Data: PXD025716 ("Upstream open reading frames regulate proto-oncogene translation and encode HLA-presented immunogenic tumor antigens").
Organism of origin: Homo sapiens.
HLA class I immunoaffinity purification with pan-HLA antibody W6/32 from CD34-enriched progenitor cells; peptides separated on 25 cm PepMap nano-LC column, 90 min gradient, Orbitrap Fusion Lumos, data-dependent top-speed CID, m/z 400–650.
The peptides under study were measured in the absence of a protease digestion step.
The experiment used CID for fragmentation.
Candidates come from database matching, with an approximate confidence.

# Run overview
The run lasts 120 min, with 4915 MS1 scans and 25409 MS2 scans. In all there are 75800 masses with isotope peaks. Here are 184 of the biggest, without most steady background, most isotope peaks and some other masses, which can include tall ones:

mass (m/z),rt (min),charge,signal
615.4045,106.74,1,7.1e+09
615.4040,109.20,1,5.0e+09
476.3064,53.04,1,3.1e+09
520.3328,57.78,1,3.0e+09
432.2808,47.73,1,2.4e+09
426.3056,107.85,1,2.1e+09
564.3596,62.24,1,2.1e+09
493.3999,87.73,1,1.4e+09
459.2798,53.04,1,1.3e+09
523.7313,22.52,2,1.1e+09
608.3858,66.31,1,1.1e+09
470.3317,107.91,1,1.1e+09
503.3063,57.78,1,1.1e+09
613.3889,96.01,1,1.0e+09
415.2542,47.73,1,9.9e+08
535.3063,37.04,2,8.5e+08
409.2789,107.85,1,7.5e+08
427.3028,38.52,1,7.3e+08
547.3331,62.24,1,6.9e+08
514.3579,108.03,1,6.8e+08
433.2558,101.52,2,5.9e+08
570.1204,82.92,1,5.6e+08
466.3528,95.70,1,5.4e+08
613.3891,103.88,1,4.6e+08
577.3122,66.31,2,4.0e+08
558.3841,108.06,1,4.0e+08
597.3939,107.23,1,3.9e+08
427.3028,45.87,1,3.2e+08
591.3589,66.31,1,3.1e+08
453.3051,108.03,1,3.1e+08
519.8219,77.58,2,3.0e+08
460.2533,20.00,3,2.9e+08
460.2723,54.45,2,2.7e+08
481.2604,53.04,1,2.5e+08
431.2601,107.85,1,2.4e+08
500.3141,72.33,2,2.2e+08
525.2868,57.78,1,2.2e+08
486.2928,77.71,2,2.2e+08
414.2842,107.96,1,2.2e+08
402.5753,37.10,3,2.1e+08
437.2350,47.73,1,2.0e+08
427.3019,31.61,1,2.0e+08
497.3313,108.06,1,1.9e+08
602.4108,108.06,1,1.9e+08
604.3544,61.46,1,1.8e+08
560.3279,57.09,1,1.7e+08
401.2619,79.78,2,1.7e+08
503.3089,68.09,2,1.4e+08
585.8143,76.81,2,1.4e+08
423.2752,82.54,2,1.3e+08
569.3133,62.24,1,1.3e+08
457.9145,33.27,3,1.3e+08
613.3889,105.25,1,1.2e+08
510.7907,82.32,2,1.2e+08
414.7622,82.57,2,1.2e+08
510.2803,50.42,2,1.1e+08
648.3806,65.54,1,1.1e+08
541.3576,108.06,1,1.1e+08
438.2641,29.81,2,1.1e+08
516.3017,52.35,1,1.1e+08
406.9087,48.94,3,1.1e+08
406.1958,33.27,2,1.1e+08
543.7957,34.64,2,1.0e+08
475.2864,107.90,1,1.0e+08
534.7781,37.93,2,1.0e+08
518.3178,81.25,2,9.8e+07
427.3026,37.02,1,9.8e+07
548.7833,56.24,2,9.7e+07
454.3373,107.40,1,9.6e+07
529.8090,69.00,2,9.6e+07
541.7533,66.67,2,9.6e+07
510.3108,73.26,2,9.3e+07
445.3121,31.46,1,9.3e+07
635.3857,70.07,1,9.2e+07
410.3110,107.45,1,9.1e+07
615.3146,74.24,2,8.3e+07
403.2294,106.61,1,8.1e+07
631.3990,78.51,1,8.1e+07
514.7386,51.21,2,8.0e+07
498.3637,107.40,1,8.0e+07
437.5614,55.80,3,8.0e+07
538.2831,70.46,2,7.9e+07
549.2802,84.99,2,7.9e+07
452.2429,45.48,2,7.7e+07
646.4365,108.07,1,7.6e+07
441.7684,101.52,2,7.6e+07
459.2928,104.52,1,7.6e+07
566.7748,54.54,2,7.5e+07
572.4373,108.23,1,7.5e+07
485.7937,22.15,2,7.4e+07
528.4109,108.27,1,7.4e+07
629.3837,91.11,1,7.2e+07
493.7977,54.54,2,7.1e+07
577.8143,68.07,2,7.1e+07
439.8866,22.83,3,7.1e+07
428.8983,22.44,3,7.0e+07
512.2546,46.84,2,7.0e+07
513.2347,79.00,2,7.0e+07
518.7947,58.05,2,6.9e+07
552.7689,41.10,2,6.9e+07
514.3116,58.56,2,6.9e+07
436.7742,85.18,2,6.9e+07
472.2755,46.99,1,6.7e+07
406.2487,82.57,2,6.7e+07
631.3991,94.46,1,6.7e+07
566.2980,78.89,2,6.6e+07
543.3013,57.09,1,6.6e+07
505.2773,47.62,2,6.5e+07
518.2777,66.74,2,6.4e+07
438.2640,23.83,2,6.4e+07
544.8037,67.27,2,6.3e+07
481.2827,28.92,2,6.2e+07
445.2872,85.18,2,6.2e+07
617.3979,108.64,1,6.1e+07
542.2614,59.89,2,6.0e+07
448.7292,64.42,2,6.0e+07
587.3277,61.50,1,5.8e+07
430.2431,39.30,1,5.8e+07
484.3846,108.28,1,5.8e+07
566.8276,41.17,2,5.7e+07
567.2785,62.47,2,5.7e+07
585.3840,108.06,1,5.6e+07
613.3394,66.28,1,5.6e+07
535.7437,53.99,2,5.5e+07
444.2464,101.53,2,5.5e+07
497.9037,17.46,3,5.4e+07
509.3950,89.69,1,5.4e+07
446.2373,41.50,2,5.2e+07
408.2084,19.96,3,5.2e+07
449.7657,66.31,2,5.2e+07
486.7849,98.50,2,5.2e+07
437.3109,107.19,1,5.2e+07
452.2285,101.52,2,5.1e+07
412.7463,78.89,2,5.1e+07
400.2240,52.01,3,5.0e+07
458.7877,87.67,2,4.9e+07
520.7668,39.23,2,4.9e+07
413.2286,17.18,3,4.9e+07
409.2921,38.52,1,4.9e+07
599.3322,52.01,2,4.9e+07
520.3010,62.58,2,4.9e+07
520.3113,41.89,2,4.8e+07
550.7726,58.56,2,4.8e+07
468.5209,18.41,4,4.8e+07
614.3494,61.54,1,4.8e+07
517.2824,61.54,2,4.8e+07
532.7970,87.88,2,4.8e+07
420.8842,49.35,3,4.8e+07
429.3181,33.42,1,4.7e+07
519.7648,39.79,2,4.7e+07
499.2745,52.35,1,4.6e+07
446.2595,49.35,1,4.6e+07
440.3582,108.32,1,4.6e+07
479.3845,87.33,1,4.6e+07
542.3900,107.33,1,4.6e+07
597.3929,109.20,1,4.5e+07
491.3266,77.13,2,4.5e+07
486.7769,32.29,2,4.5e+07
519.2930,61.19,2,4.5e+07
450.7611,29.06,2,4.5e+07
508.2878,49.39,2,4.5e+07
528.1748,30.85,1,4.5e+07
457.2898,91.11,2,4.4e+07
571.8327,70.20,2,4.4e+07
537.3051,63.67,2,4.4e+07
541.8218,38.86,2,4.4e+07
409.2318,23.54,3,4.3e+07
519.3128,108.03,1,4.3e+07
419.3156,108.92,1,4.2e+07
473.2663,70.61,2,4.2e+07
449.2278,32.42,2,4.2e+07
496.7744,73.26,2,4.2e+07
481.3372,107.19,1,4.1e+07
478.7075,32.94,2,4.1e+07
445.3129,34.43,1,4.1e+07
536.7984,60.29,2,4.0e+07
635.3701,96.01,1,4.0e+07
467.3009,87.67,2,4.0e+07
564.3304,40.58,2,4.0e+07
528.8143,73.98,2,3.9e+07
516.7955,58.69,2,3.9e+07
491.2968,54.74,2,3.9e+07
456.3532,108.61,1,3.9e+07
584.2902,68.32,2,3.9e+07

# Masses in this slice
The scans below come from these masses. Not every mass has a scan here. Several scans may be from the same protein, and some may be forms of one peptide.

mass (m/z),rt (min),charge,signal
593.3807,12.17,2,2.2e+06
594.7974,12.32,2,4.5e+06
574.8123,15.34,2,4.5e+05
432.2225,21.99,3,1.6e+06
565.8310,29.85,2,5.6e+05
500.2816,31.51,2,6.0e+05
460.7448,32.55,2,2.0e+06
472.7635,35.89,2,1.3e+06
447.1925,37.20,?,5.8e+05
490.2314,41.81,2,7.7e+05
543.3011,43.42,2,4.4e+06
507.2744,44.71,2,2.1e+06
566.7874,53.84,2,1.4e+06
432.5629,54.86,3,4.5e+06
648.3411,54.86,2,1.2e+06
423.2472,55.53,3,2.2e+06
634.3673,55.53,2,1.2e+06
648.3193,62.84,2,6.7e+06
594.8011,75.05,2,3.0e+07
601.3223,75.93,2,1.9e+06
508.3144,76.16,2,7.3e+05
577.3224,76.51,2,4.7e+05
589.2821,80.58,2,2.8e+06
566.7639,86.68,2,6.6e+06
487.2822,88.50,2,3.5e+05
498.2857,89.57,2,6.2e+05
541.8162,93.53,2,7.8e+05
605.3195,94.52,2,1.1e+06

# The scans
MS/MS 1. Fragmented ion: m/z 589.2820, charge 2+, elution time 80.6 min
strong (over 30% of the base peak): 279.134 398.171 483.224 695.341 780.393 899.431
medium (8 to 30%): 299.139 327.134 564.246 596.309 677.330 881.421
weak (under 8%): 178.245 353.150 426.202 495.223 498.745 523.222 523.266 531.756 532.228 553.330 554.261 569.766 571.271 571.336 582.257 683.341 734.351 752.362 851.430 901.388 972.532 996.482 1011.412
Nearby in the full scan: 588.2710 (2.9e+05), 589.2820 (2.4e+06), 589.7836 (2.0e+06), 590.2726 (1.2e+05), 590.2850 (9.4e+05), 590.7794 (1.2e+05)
Fragment ions: 279.134 y2 +PY, 426.202 y3 +F, 483.224 y4 +G, 596.309 y5 +I, 683.341 y6 +S, 780.393 y7 +P, 851.430 y8 +A, 327.134 b2 +YY, 398.171 b3 +A, 495.223 b4 +P, 582.257 b5 +S, 695.341 b6 +I, 752.362 b7 +G, 899.431 b8 +F, 996.482 b9 +P, 564.246 b5-H2O, 677.330 b6-H2O, 734.351 b7-H2O, 881.421 b8-H2O, 299.139 a2, 554.261 a5
Plausible peptides:
- YYAPSIGFPY, probability 0.99

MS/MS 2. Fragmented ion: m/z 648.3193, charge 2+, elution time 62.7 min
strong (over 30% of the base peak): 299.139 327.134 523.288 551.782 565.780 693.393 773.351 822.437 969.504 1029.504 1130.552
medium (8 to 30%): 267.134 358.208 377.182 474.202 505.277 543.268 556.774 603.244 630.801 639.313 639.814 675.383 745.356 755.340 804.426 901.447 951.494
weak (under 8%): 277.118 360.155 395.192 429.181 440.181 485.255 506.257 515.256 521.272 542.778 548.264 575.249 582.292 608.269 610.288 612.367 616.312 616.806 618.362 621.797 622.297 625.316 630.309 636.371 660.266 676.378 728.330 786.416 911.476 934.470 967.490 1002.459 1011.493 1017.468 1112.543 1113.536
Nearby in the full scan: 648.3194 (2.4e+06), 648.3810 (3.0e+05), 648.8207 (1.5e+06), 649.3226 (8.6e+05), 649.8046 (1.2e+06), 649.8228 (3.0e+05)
Fragment ions: 267.134 y2 +TF, 395.192 y3 +Q, 523.288 y4 +K, 636.371 y5 +I, 693.393 y6 +G, 822.437 y7 +E, 969.504 y8 +F, 485.255 y8++, 327.134 b2 +YY, 474.202 b3 +F, 603.244 b4 +E, 660.266 b5 +G, 773.351 b6 +I, 901.447 b7 +K, 1029.504 b8 +Q, 515.256 b8++, 1130.552 b9 +T, 565.780 b9++, 377.182 y3-H2O, 505.277 y4-H2O, 506.257 y4-NH3, 618.362 y5-H2O, 675.383 y6-H2O, 804.426 y7-H2O, 951.494 y8-H2O, 755.340 b6-H2O, 1011.493 b8-H2O, 1112.543 b9-H2O, 556.774 b9-H2O++, 299.139 a2, 575.249 a4, 745.356 a6, 639.313 p-H2O++, 277.118 int(FE), 358.208 int(KQT), 440.181 int(YFE)
Plausible peptides:
- YYFEGIKQTF, probability 0.99

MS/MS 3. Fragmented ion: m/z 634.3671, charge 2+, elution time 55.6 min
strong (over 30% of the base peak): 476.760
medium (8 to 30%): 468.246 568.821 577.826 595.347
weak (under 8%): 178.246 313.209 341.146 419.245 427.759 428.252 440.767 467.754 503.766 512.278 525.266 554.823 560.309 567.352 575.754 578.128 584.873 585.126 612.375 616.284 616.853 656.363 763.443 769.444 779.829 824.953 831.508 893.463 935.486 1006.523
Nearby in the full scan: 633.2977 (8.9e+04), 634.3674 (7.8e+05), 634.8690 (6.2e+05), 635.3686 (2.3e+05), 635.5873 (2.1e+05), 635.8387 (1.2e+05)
Fragment ions: 656.363 y7, 769.444 y8 +L, 313.209 b2 +RR, 612.375 b4 +WL, 419.245 b7++ +PAG, 476.760 b8++ +D, 512.278 b9++ +A, 568.821 b10++ +L, 595.347 b4-NH3, 763.443 b6-NH3, 935.486 b8-NH3, 467.754 b8-H2O++, 468.246 b8-NH3++, 1006.523 b9-NH3, 503.766 b9-NH3++, 560.309 b10-NH3++, 341.146 int(PAGD), 525.266 int(PAGDAL)
Plausible peptides:
- RRWLPAGDALL, probability 0.99

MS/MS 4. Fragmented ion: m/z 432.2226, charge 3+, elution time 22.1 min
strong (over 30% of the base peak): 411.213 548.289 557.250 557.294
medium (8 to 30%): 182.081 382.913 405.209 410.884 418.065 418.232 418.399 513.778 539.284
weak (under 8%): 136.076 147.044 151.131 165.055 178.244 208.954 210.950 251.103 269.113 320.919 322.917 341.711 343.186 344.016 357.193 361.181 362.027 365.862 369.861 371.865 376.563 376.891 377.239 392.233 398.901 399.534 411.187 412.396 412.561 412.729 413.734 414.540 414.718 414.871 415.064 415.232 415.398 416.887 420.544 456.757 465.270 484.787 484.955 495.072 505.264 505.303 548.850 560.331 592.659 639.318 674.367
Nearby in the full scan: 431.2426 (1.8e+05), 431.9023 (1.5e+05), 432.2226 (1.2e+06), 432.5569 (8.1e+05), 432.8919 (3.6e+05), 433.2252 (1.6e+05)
Fragment ions: 182.081 y1 +Y, 269.113 y2 +S, 341.711 b5++, 392.233 b6++ +T, 456.757 b7++ +E, 513.778 b8++ +N, 557.294 b9++ +S, 251.103 y2-H2O, 505.264 b8-NH3++, 548.289 b9-H2O++, 136.076 imm Y
Plausible peptides:
- KRFHITENSY, probability 0.99

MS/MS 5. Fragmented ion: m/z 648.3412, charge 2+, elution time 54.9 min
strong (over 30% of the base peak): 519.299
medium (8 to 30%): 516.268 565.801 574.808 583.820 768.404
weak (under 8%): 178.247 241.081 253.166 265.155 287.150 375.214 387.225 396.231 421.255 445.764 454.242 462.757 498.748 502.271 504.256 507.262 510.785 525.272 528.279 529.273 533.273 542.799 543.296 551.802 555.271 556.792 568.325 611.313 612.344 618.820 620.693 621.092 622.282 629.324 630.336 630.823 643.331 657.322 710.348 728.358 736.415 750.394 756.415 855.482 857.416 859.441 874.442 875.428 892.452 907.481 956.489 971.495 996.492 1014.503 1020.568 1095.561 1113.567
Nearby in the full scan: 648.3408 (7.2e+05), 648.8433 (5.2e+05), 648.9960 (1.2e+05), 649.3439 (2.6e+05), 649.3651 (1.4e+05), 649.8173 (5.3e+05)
Fragment ions: 265.155 y2 +VF, 421.255 y3 +R, 568.325 y4 +F, 768.404 y6 +EA, 462.757 y7++ +R, 519.299 y8++ +I, 583.820 y9++ +E, 528.279 b4, 657.322 b5 +E, 728.358 b6 +A, 875.428 b7 +F, 516.268 b8++ +R, 565.801 b9++ +V, 750.394 y6-H2O, 907.481 y7-NH3, 454.242 y7-NH3++, 1020.568 y8-NH3, 510.785 y8-NH3++, 241.081 b2-H2O, 710.348 b6-H2O, 857.416 b7-H2O, 1014.503 b8-NH3, 507.262 b8-H2O++, 1113.567 b9-NH3, 556.792 b9-H2O++, 629.324 a5, 375.214 int(AFR), 504.256 int(REAF)
Plausible peptides:
- EEIREAFRVF, probability 0.99

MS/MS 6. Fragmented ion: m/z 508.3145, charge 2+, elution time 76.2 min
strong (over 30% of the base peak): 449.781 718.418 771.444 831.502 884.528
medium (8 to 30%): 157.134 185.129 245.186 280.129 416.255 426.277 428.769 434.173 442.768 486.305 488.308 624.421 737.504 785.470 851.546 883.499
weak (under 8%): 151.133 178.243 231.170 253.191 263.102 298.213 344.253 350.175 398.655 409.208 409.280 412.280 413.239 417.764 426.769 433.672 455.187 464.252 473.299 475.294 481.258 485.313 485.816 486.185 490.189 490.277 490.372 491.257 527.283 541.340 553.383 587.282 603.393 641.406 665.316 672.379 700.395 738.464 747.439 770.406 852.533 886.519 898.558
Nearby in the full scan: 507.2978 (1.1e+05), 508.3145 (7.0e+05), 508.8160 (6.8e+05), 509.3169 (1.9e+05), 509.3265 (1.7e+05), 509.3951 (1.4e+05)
Fragment ions: 245.186 y2 +LL, 344.253 y3 +V, 475.294 y4 +M, 603.393 y5 +K, 718.418 y6 +D, 831.502 y7 +L, 416.255 y7++, 185.129 b2 +AL, 298.213 b3 +L, 413.239 b4 +D, 541.340 b5 +K, 672.379 b6 +M, 771.444 b7 +V, 884.528 b8 +L, 442.768 b8++, 157.134 a2
Plausible peptides:
- ALLDKMVLL, probability 0.99
Likely interfering peptide: IRLGLALNF [z=2] - 280.129 y2, 464.252 y4, 553.383 b5, 624.421 b6, 737.504 b7, 747.439 y7, 851.546 b8

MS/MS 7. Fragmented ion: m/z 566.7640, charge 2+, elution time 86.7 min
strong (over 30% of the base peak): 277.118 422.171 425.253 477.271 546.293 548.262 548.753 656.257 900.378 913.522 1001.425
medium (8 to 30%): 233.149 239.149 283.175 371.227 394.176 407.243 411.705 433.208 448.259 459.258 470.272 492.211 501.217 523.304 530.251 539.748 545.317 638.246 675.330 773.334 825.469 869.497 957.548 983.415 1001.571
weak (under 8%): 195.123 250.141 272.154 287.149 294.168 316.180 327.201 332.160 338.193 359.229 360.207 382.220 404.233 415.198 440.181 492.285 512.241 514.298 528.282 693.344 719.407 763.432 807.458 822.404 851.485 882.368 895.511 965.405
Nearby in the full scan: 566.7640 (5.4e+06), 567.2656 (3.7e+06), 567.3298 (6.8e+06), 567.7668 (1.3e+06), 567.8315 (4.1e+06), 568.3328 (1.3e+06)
Fragment ions: 233.149 y2 +TI, 477.271 y4 +PF, 693.344 y6 +ES, 440.181 b3 +EYF, 656.257 b5 +ES, 900.378 b7 +PF, 1001.425 b8 +T, 459.258 y4-H2O, 546.293 y5-H2O, 675.330 y6-H2O, 822.404 y7-H2O, 422.171 b3-H2O, 638.246 b5-H2O, 882.368 b7-H2O, 983.415 b8-H2O, 277.118 int(FE), 332.160 int(SPF), 433.208 int(SPFT)
Plausible peptides:
- EYFESPFTI, probability 0.99

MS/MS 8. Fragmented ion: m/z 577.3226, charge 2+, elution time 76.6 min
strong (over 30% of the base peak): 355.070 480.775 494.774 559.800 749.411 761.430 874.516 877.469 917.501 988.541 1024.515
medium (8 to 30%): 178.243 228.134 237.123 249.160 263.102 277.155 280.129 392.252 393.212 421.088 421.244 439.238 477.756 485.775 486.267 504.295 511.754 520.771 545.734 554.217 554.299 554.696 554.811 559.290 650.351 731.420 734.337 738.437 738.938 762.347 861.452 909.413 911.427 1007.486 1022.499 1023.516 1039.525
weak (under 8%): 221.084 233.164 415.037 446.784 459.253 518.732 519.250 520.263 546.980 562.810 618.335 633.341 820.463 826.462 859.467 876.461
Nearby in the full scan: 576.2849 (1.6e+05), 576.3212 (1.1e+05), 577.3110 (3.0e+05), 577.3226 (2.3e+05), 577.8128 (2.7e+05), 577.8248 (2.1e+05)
Fragment ions: 280.129 y2 +NF, 393.212 y3 +I, 650.351 y6 +SGI, 504.295 b4, 761.430 b7 +SGI, 874.516 b8 +I, 263.102 y2-NH3, 485.775 b9-H2O++, 486.267 b9-NH3++
Plausible peptides:
- SRFLSGIINF, probability 0.90

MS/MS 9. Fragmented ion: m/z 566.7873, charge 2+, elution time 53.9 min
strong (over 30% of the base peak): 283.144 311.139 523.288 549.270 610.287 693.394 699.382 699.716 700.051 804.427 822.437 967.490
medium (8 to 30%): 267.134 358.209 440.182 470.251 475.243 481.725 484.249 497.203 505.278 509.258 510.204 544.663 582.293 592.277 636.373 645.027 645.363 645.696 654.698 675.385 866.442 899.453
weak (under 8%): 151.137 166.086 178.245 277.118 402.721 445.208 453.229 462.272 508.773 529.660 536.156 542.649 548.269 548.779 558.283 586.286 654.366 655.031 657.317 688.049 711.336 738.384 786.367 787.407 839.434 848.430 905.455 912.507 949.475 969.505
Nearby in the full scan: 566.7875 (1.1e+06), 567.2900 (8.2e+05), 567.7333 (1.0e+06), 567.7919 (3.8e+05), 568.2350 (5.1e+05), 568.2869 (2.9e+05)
Against scan 2, the neutral mass is about 163.06 Da lighter. The peaks in common include that scan's y2, y4, y5, y6, y7 and y8. Moved by the same mass: scan 2's b3 to 311.139 (b2 here), b4 to 440.182 (b3 here), b5 to 497.203 (b4 here), b6 to 610.287 (b5 here), b7 to 738.384 (b6 here).
Fragment ions: 166.086 y1 +F, 267.134 y2 +T, 523.288 y4 +KQ, 636.373 y5 +I, 693.394 y6 +G, 822.437 y7 +E, 969.505 y8 +F, 311.139 b2 +YF, 440.182 b3 +E, 497.203 b4 +G, 610.287 b5 +I, 738.384 b6 +K, 866.442 b7 +Q, 967.490 b8 +T, 484.249 b8++, 505.278 y4-H2O, 675.385 y6-H2O, 804.427 y7-H2O, 592.277 b5-H2O, 848.430 b7-H2O, 949.475 b8-H2O, 475.243 b8-H2O++, 283.144 a2, 582.293 a5, 277.118 int(FE), 358.209 int(KQT)
Plausible peptides:
- YFEGIKQTF, probability 0.99
Likely interfering peptide: AYLEAYKEF [z=2] - 548.269 b5, 586.286 y4, 711.336 b6, 786.367 y6, 839.434 b7, 899.453 y7

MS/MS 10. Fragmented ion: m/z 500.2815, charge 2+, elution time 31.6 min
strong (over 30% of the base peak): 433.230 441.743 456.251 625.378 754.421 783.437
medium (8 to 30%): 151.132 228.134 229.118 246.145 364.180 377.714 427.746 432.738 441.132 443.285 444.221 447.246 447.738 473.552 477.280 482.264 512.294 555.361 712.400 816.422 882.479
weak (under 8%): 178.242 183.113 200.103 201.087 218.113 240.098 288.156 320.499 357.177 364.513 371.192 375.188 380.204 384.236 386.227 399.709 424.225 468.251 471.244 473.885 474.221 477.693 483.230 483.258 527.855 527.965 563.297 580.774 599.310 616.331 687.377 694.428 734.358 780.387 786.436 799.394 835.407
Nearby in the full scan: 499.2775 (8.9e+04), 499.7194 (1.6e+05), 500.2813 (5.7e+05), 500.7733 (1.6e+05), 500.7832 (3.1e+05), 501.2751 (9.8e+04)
Fragment ions: 246.145 y2 +QV, 375.188 y3 +E, 616.331 y5 +QL, 786.436 y7 +VA, 384.236 b4, 512.294 b5 +Q, 625.378 b6 +L, 754.421 b7 +E, 377.714 b7++, 882.479 b8 +Q, 441.743 b8++, 228.134 y2-H2O, 229.118 y2-NH3, 357.177 y3-H2O, 471.244 y4-NH3, 599.310 y5-NH3, 432.738 b8-H2O++, 433.230 b8-NH3++, 200.103 int(AQ), 371.192 int(QLE)
Plausible peptides:
- GRVAQLEQV, probability 0.99

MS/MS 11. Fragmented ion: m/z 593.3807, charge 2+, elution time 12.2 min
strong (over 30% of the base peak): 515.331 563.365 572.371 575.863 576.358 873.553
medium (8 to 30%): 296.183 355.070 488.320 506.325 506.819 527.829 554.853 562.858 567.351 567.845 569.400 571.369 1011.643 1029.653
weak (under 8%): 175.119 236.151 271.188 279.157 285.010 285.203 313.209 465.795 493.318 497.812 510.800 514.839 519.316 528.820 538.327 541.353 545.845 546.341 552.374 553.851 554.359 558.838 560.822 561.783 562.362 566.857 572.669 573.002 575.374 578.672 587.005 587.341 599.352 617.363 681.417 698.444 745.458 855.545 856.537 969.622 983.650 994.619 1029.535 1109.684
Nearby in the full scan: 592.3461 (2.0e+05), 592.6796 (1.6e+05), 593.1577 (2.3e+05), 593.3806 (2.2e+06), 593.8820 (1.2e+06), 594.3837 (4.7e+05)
Fragment ions: 175.119 y1 +R, 488.320 y4 +ITV, 617.363 y5 +E, 745.458 y6 +K, 873.553 y7 +K, 1029.653 y8 +R, 515.331 y8++, 313.209 b2 +RR, 569.400 b4 +KK, 285.203 b4++, 698.444 b5 +E, 1011.643 b8 +ITV, 506.325 b8++, 236.151 y4-NH3++, 599.352 y5-H2O, 855.545 y7-H2O, 506.819 y8-NH3++, 296.183 b2-NH3, 552.374 b4-NH3, 681.417 b5-NH3, 994.619 b8-NH3, 497.812 b8-NH3++, 983.650 a8
Plausible peptides:
- RRKKEITVR, probability 0.99

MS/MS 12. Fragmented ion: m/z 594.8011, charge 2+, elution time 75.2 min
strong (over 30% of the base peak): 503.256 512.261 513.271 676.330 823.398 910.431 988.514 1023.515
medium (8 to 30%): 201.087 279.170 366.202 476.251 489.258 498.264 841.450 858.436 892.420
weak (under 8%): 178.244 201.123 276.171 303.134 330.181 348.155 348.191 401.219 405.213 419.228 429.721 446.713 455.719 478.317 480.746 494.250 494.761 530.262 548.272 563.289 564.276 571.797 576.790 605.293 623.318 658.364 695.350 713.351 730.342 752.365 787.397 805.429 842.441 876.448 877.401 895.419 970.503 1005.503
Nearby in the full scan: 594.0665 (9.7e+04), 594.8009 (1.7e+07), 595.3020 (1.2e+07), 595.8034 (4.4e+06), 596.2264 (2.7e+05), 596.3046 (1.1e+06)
Fragment ions: 279.170 y2 +LF, 366.202 y3 +S, 513.271 y4 +F, 713.351 y6 +EA, 841.450 y7 +K, 988.514 y8 +F, 494.761 y8++, 201.087 b2 +AE, 348.155 b3 +F, 476.251 b4 +K, 605.293 b5 +E, 676.330 b6 +A, 823.398 b7 +F, 910.431 b8 +S, 455.719 b8++, 1023.515 b9 +L, 512.261 b9++, 348.191 y3-H2O, 970.503 y8-H2O, 892.420 b8-H2O, 446.713 b8-H2O++, 1005.503 b9-H2O, 503.256 b9-H2O++, 201.123 int(SL), 276.171 int(FK), 405.213 int(EFK), 419.228 int(AFSL)
Plausible peptides:
- AEFKEAFSLF, probability 0.99

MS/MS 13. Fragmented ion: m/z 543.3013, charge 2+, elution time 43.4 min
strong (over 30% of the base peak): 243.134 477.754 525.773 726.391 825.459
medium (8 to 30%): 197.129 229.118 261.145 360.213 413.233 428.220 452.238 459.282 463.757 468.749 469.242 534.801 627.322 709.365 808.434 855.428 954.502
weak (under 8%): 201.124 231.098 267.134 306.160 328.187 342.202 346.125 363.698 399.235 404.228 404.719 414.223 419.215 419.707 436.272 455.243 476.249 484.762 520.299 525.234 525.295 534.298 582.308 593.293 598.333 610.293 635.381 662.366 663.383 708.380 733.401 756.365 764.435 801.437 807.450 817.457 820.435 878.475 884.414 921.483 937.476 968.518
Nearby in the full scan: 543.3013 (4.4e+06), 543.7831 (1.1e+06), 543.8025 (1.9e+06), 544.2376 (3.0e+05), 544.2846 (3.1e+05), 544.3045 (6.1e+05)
Fragment ions: 261.145 y2 +EL, 360.213 y3 +V, 459.282 y4 +V, 801.437 y7 +NEV, 627.322 b5, 726.391 b6 +V, 363.698 b6++, 825.459 b7 +V, 413.233 b7++, 954.502 b8 +E, 477.754 b8++, 243.134 y2-H2O, 342.202 y3-H2O, 610.293 b5-NH3, 708.380 b6-H2O, 709.365 b6-NH3, 807.450 b7-H2O, 808.434 b7-NH3, 404.228 b7-H2O++, 404.719 b7-NH3++, 937.476 b8-NH3, 468.749 b8-H2O++, 469.242 b8-NH3++, 534.298 p-H2O++, 201.124 int(EV-CO), 229.118 int(EV), 328.187 int(EVV)
Plausible peptides:
- QRNEVVVEL, probability 0.99
Likely interfering peptide: RYTLQASTF [z=2] - 267.134 y2, 662.366 b5, 733.401 b6, 820.435 b7, 921.483 b8

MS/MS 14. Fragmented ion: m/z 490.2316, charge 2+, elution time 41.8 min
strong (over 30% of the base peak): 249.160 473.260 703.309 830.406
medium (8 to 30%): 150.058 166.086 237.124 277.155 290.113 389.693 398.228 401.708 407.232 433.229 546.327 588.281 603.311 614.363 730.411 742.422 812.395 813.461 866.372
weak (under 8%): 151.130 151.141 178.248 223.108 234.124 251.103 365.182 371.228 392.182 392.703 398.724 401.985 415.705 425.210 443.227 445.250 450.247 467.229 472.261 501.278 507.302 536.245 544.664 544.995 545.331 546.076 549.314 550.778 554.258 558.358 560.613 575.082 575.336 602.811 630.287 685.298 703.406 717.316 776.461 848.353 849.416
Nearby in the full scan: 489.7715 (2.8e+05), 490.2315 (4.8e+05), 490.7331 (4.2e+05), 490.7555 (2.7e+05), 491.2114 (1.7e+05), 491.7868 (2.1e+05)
Fragment ions: 150.058 y1 +M, 588.281 y5, 703.309 y6 +D, 866.372 y7 +Y, 277.155 b2 +IY, 392.182 b3 +D, 630.287 b5 +TH, 717.316 b6 +S, 830.406 b7 +L, 415.705 b7++, 685.298 y6-H2O, 848.353 y7-H2O, 812.395 b7-H2O, 249.160 a2
Plausible peptides:
- IYDTHSLM, probability 0.99

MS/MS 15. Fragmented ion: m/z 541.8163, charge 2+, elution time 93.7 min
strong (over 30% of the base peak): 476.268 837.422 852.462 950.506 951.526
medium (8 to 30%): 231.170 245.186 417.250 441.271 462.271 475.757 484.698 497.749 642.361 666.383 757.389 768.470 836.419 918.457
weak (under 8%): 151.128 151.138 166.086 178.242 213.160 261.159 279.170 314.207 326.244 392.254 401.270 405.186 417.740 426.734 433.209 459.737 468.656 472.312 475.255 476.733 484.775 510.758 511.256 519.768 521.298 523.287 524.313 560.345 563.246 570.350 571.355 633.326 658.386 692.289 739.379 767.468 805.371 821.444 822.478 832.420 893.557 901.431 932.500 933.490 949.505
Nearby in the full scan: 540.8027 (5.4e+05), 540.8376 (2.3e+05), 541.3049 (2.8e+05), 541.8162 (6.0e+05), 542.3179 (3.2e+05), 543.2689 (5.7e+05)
Fragment ions: 231.170 y2 +VL, 417.250 y3 +W, 642.361 y5 +PQ, 757.389 y6 +D, 213.160 b2 +VL, 326.244 b3 +I, 441.271 b4 +D, 666.383 b6 +PQ, 852.462 b7 +W, 951.526 b8 +V, 739.379 y6-H2O
Plausible peptides:
- VLIDPQWVL, probability 0.99
Likely interfering peptide: NYGDIELLF [z=2] - 166.086 y1, 279.170 y2, 392.254 y3, 521.298 y4, 563.246 b5, 692.289 b6, 805.371 b7, 918.457 b8

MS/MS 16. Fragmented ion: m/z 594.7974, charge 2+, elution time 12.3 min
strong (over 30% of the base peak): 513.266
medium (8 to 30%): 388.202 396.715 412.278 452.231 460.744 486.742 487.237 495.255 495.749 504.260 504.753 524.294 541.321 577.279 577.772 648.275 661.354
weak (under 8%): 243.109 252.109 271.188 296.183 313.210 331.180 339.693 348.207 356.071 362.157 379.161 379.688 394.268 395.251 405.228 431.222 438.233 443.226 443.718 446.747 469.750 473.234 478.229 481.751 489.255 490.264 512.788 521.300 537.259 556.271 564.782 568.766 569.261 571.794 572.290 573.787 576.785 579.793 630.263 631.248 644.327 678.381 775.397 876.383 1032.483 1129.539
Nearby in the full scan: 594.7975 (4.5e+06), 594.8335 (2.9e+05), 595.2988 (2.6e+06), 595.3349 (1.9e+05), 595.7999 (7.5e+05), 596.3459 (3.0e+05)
Fragment ions: 648.275 y5, 876.383 y7 +VE, 1032.483 y8 +R, 313.210 b2 +RR, 412.278 b3 +V, 541.321 b4 +E, 678.381 b5 +H, 339.693 b5++, 396.715 b6++ +N, 460.744 b7++ +Q, 504.260 b8++ +S, 379.161 y3-H2O, 630.263 y5-H2O, 631.248 y5-NH3, 296.183 b2-NH3, 394.268 b3-H2O, 395.251 b3-NH3, 524.294 b4-NH3, 661.354 b5-NH3, 331.180 b5-NH3++, 775.397 b6-NH3, 388.202 b6-NH3++, 452.231 b7-NH3++, 495.255 b8-H2O++, 495.749 b8-NH3++, 243.109 int(NQ), 252.109 int(HN)
Plausible peptides:
- RRVEHNQSY, probability 0.99

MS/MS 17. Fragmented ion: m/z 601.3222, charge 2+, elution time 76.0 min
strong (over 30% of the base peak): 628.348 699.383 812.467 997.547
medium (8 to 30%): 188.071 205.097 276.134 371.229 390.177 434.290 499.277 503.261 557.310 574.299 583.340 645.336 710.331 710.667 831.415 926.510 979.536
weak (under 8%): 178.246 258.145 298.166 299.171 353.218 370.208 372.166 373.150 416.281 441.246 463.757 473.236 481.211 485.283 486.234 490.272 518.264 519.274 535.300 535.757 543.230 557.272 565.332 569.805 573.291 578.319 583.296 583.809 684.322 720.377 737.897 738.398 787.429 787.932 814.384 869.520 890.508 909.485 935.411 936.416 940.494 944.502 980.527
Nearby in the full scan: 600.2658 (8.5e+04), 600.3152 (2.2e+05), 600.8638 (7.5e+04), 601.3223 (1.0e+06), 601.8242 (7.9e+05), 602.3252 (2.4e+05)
Fragment ions: 205.097 y1 +W, 276.134 y2 +A, 390.177 y3 +N, 503.261 y4 +L, 574.299 y5 +A, 645.336 y6 +A, 831.415 y7 +W, 944.502 y8 +L, 258.145 b2 +KE, 371.229 b3 +L, 557.310 b4 +W, 628.348 b5 +A, 699.383 b6 +A, 812.467 b7 +L, 926.510 b8 +N, 463.757 b8++, 997.547 b9 +A, 499.277 b9++, 372.166 y3-H2O, 373.150 y3-NH3, 486.234 y4-NH3, 557.272 y5-NH3, 814.384 y7-NH3, 353.218 b3-H2O, 909.485 b8-NH3, 979.536 b9-H2O, 980.527 b9-NH3, 490.272 b9-H2O++, 299.171 int(ALN), 370.208 int(AALN)
Plausible peptides:
- KELWAALNAW, probability 0.99

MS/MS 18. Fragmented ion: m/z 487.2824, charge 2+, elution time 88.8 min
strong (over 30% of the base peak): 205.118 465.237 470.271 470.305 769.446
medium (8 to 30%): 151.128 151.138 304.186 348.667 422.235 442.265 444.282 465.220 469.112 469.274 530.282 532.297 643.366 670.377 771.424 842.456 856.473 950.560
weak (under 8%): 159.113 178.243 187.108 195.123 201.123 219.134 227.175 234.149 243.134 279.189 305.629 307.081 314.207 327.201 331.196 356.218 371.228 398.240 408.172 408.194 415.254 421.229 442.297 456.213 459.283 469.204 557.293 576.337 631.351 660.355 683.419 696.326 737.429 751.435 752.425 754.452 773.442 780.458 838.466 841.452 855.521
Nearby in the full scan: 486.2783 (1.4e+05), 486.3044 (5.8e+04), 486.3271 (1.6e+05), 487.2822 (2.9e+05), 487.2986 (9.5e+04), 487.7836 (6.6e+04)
Fragment ions: 205.118 y2 +SV, 304.186 y3 +V, 532.297 y5 +DL, 660.355 y6 +Q, 773.442 y7 +L, 201.123 b2 +SL, 314.207 b3 +L, 442.265 b4 +Q, 557.293 b5 +D, 670.377 b6 +L, 769.446 b7 +V, 856.473 b8 +S, 187.108 y2-H2O, 751.435 b7-H2O, 752.425 b7-NH3, 838.466 b8-H2O
Plausible peptides:
- SLLQDLVSV, probability 0.99

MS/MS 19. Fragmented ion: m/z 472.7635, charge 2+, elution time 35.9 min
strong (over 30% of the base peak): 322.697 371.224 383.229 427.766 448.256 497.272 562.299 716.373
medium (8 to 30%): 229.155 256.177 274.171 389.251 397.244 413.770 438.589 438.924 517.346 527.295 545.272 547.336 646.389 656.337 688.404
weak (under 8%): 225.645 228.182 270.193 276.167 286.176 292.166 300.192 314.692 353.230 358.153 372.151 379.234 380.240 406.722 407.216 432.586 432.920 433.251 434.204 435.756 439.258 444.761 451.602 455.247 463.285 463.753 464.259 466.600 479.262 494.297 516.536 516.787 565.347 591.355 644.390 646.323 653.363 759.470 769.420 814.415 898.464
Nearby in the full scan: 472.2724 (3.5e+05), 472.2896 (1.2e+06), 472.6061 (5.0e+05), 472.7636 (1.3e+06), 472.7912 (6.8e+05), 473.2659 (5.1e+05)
Fragment ions: 229.155 y2 +PI, 286.176 y3 +G, 383.229 y4 +P, 497.272 y5 +N, 653.363 y7 +GV, 292.166 b2 +KY, 448.256 b4 +GV, 562.299 b5 +N, 716.373 b7 +PG, 407.216 b8++ +P, 545.272 b5-NH3, 434.204 int(YGVN)
Plausible peptides:
- KYGVNPGPI, probability 0.99
Likely interfering peptide: RVPPPPPIA [z=2] - 256.177 b2, 300.192 y3, 353.230 b3, 397.244 y4, 494.297 y5, 547.336 b5, 591.355 y6, 644.390 b6, 688.404 y7

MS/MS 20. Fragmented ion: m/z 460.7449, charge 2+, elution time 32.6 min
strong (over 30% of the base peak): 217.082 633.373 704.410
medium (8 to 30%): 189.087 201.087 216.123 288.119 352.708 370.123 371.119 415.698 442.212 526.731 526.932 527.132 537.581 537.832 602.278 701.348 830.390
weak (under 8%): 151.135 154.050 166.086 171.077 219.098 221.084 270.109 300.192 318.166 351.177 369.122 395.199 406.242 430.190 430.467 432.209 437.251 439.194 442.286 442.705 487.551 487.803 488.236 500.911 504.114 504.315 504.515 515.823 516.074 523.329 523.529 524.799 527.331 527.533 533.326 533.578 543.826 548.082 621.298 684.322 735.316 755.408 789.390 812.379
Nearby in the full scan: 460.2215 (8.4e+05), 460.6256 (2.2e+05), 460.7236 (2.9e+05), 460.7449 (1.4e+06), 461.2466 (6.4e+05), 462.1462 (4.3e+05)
Fragment ions: 300.192 y3 +PAL, 437.251 y4 +H, 633.373 y6 +PV, 704.410 y7 +A, 352.708 y7++, 217.082 b2 +SE, 288.119 b3 +A, 621.298 b6 +PVH, 789.390 b8 +PA, 395.199 b8++, 270.109 b3-H2O, 189.087 a2, 201.087 int(EA)
Plausible peptides:
- SEAPVHPAL, probability 0.99
Likely interfering peptide: ALDSTNVEA [z=2] - 219.098 y2, 318.166 y3, 432.209 y4, 488.236 b5, 602.278 b6, 701.348 b7, 735.316 y7, 830.390 b8

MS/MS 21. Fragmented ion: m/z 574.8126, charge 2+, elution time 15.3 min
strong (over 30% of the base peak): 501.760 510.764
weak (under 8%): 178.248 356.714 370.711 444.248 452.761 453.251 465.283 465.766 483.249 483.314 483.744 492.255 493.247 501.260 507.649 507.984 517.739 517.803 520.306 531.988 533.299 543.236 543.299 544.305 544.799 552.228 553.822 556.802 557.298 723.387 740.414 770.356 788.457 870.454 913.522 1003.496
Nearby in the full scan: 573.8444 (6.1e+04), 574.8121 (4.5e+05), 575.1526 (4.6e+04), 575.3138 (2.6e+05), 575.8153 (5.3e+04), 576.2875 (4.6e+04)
Fragment ions: 483.314 b4, 740.414 b6 +QE, 370.711 b6++, 444.248 b7++ +F, 501.760 b8++ +D, 723.387 b6-NH3, 870.454 b7-NH3, 493.247 b8-NH3++
Plausible peptides:
- GRIRQEFDK, probability 0.95

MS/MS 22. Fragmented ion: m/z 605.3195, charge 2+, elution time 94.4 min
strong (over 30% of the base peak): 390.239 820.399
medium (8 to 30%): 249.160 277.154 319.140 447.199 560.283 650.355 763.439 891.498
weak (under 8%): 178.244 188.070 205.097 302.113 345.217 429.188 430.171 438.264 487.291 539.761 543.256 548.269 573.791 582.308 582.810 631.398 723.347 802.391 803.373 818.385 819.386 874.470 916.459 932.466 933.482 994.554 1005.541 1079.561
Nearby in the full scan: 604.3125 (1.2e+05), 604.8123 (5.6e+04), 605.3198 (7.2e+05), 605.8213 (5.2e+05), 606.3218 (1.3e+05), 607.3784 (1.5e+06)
Fragment ions: 205.097 y1 +W, 319.140 y2 +N, 447.199 y3 +Q, 560.283 y4 +L, 723.347 y5 +Y, 820.399 y6 +P, 933.482 y7 +L, 277.154 b2 +IY, 390.239 b3 +L, 487.291 b4 +P, 650.355 b5 +Y, 763.439 b6 +L, 891.498 b7 +Q, 1005.541 b8 +N, 302.113 y2-NH3, 429.188 y3-H2O, 430.171 y3-NH3, 543.256 y4-NH3, 803.373 y6-NH3, 916.459 y7-NH3, 874.470 b7-NH3, 249.160 a2
Plausible peptides:
- IYLPYLQNW, probability 0.99

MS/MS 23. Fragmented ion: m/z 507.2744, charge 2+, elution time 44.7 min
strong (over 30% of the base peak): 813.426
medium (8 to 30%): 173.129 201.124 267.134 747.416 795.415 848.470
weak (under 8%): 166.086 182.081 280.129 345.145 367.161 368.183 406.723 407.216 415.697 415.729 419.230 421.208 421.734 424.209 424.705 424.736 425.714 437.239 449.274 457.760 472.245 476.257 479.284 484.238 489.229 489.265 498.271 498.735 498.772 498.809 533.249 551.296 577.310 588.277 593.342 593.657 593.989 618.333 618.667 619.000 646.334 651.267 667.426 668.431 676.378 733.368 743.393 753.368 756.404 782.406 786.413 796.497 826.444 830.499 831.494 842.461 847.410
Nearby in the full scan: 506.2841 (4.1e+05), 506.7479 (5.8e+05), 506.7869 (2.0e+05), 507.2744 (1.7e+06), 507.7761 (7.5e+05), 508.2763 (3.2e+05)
Fragment ions: 166.086 y1 +F, 267.134 y2 +T, 437.239 y4 +VA, 593.342 y5 +R, 756.404 y6 +Y, 813.426 y7 +G, 407.216 y7++, 201.124 b2 +TV, 421.208 b4 +GY, 577.310 b5 +R, 676.378 b6 +V, 747.416 b7 +A, 848.470 b8 +T, 424.736 b8++, 419.230 y4-H2O, 795.415 y7-H2O, 415.729 b8-H2O++, 173.129 a2, 498.271 p-H2O++
Plausible peptides:
- TVGYRVATF, probability 0.99
Likely interfering peptide: SARSMLSNF [z=2] - 280.129 y2, 367.161 y3, 533.249 b5, 646.334 b6, 733.368 b7, 847.410 b8

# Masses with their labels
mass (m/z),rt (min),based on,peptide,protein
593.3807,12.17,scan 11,RRKKEITVR,DDX17
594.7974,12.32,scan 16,RRVEHNQSY,TMPO
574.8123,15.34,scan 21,GRIRQEFDK,TRIM35
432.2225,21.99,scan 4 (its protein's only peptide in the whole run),KRFHITENSY,ZNF100 (rests on one peptide)
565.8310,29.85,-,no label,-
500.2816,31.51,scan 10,GRVAQLEQV,SNRPD3
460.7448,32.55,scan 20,SEAPVHPAL,GP5
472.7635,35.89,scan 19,KYGVNPGPI,TMPO
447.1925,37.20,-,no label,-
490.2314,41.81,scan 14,IYDTHSLM,TMBIM4
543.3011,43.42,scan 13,QRNEVVVEL,KPNA4
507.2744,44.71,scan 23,TVGYRVATF,DPM3
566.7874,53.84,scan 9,YFEGIKQTF,AHSA1
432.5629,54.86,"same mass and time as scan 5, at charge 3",EEIREAFRVF,CALM1 (or a close relative)
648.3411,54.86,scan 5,EEIREAFRVF,CALM1 (or a close relative)
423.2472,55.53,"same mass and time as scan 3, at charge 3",RRWLPAGDALL,EEF2
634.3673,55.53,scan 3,RRWLPAGDALL,EEF2
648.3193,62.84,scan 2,YYFEGIKQTF,AHSA1
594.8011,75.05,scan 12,AEFKEAFSLF,CALM1
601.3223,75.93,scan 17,KELWAALNAW,GCA
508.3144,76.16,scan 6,ALLDKMVLL,GP5
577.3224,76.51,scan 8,SRFLSGIINF,NUF2
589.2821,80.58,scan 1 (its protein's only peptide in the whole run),YYAPSIGFPY,YTHDF3 (rests on one peptide)
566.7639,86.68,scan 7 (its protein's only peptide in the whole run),EYFESPFTI,MT-CO3 (rests on one peptide)
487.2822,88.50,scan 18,SLLQDLVSV,ZNFX1
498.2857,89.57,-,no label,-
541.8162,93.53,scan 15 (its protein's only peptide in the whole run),VLIDPQWVL,GZMK (rests on one peptide)
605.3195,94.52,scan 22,IYLPYLQNW,UEVLD

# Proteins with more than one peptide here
- Scans 2 and 9: 2 peptides of Activator of 90 kDa heat shock protein ATPase homolog 1 (AHSA1, O95433). These scans cover residues 322-331 of its 338 residues.
- Scans 5 and 12: 2 peptides of Calmodulin-1 (CALM1, P0DP23). These scans cover residues 11-20 and 84-93 of its 149 residues. 1 of the peptides could also come from a close relative.
- Scans 6 and 20: 2 peptides of Platelet glycoprotein V (GP5, P40197). These scans cover residues 116-124 and 488-496 of its 560 residues.
- Scans 16 and 19: 2 peptides of Lamina-associated polypeptide 2, isoforms beta/gamma (TMPO, P42167). These scans cover residues 126-134 and 215-223 of its 454 residues.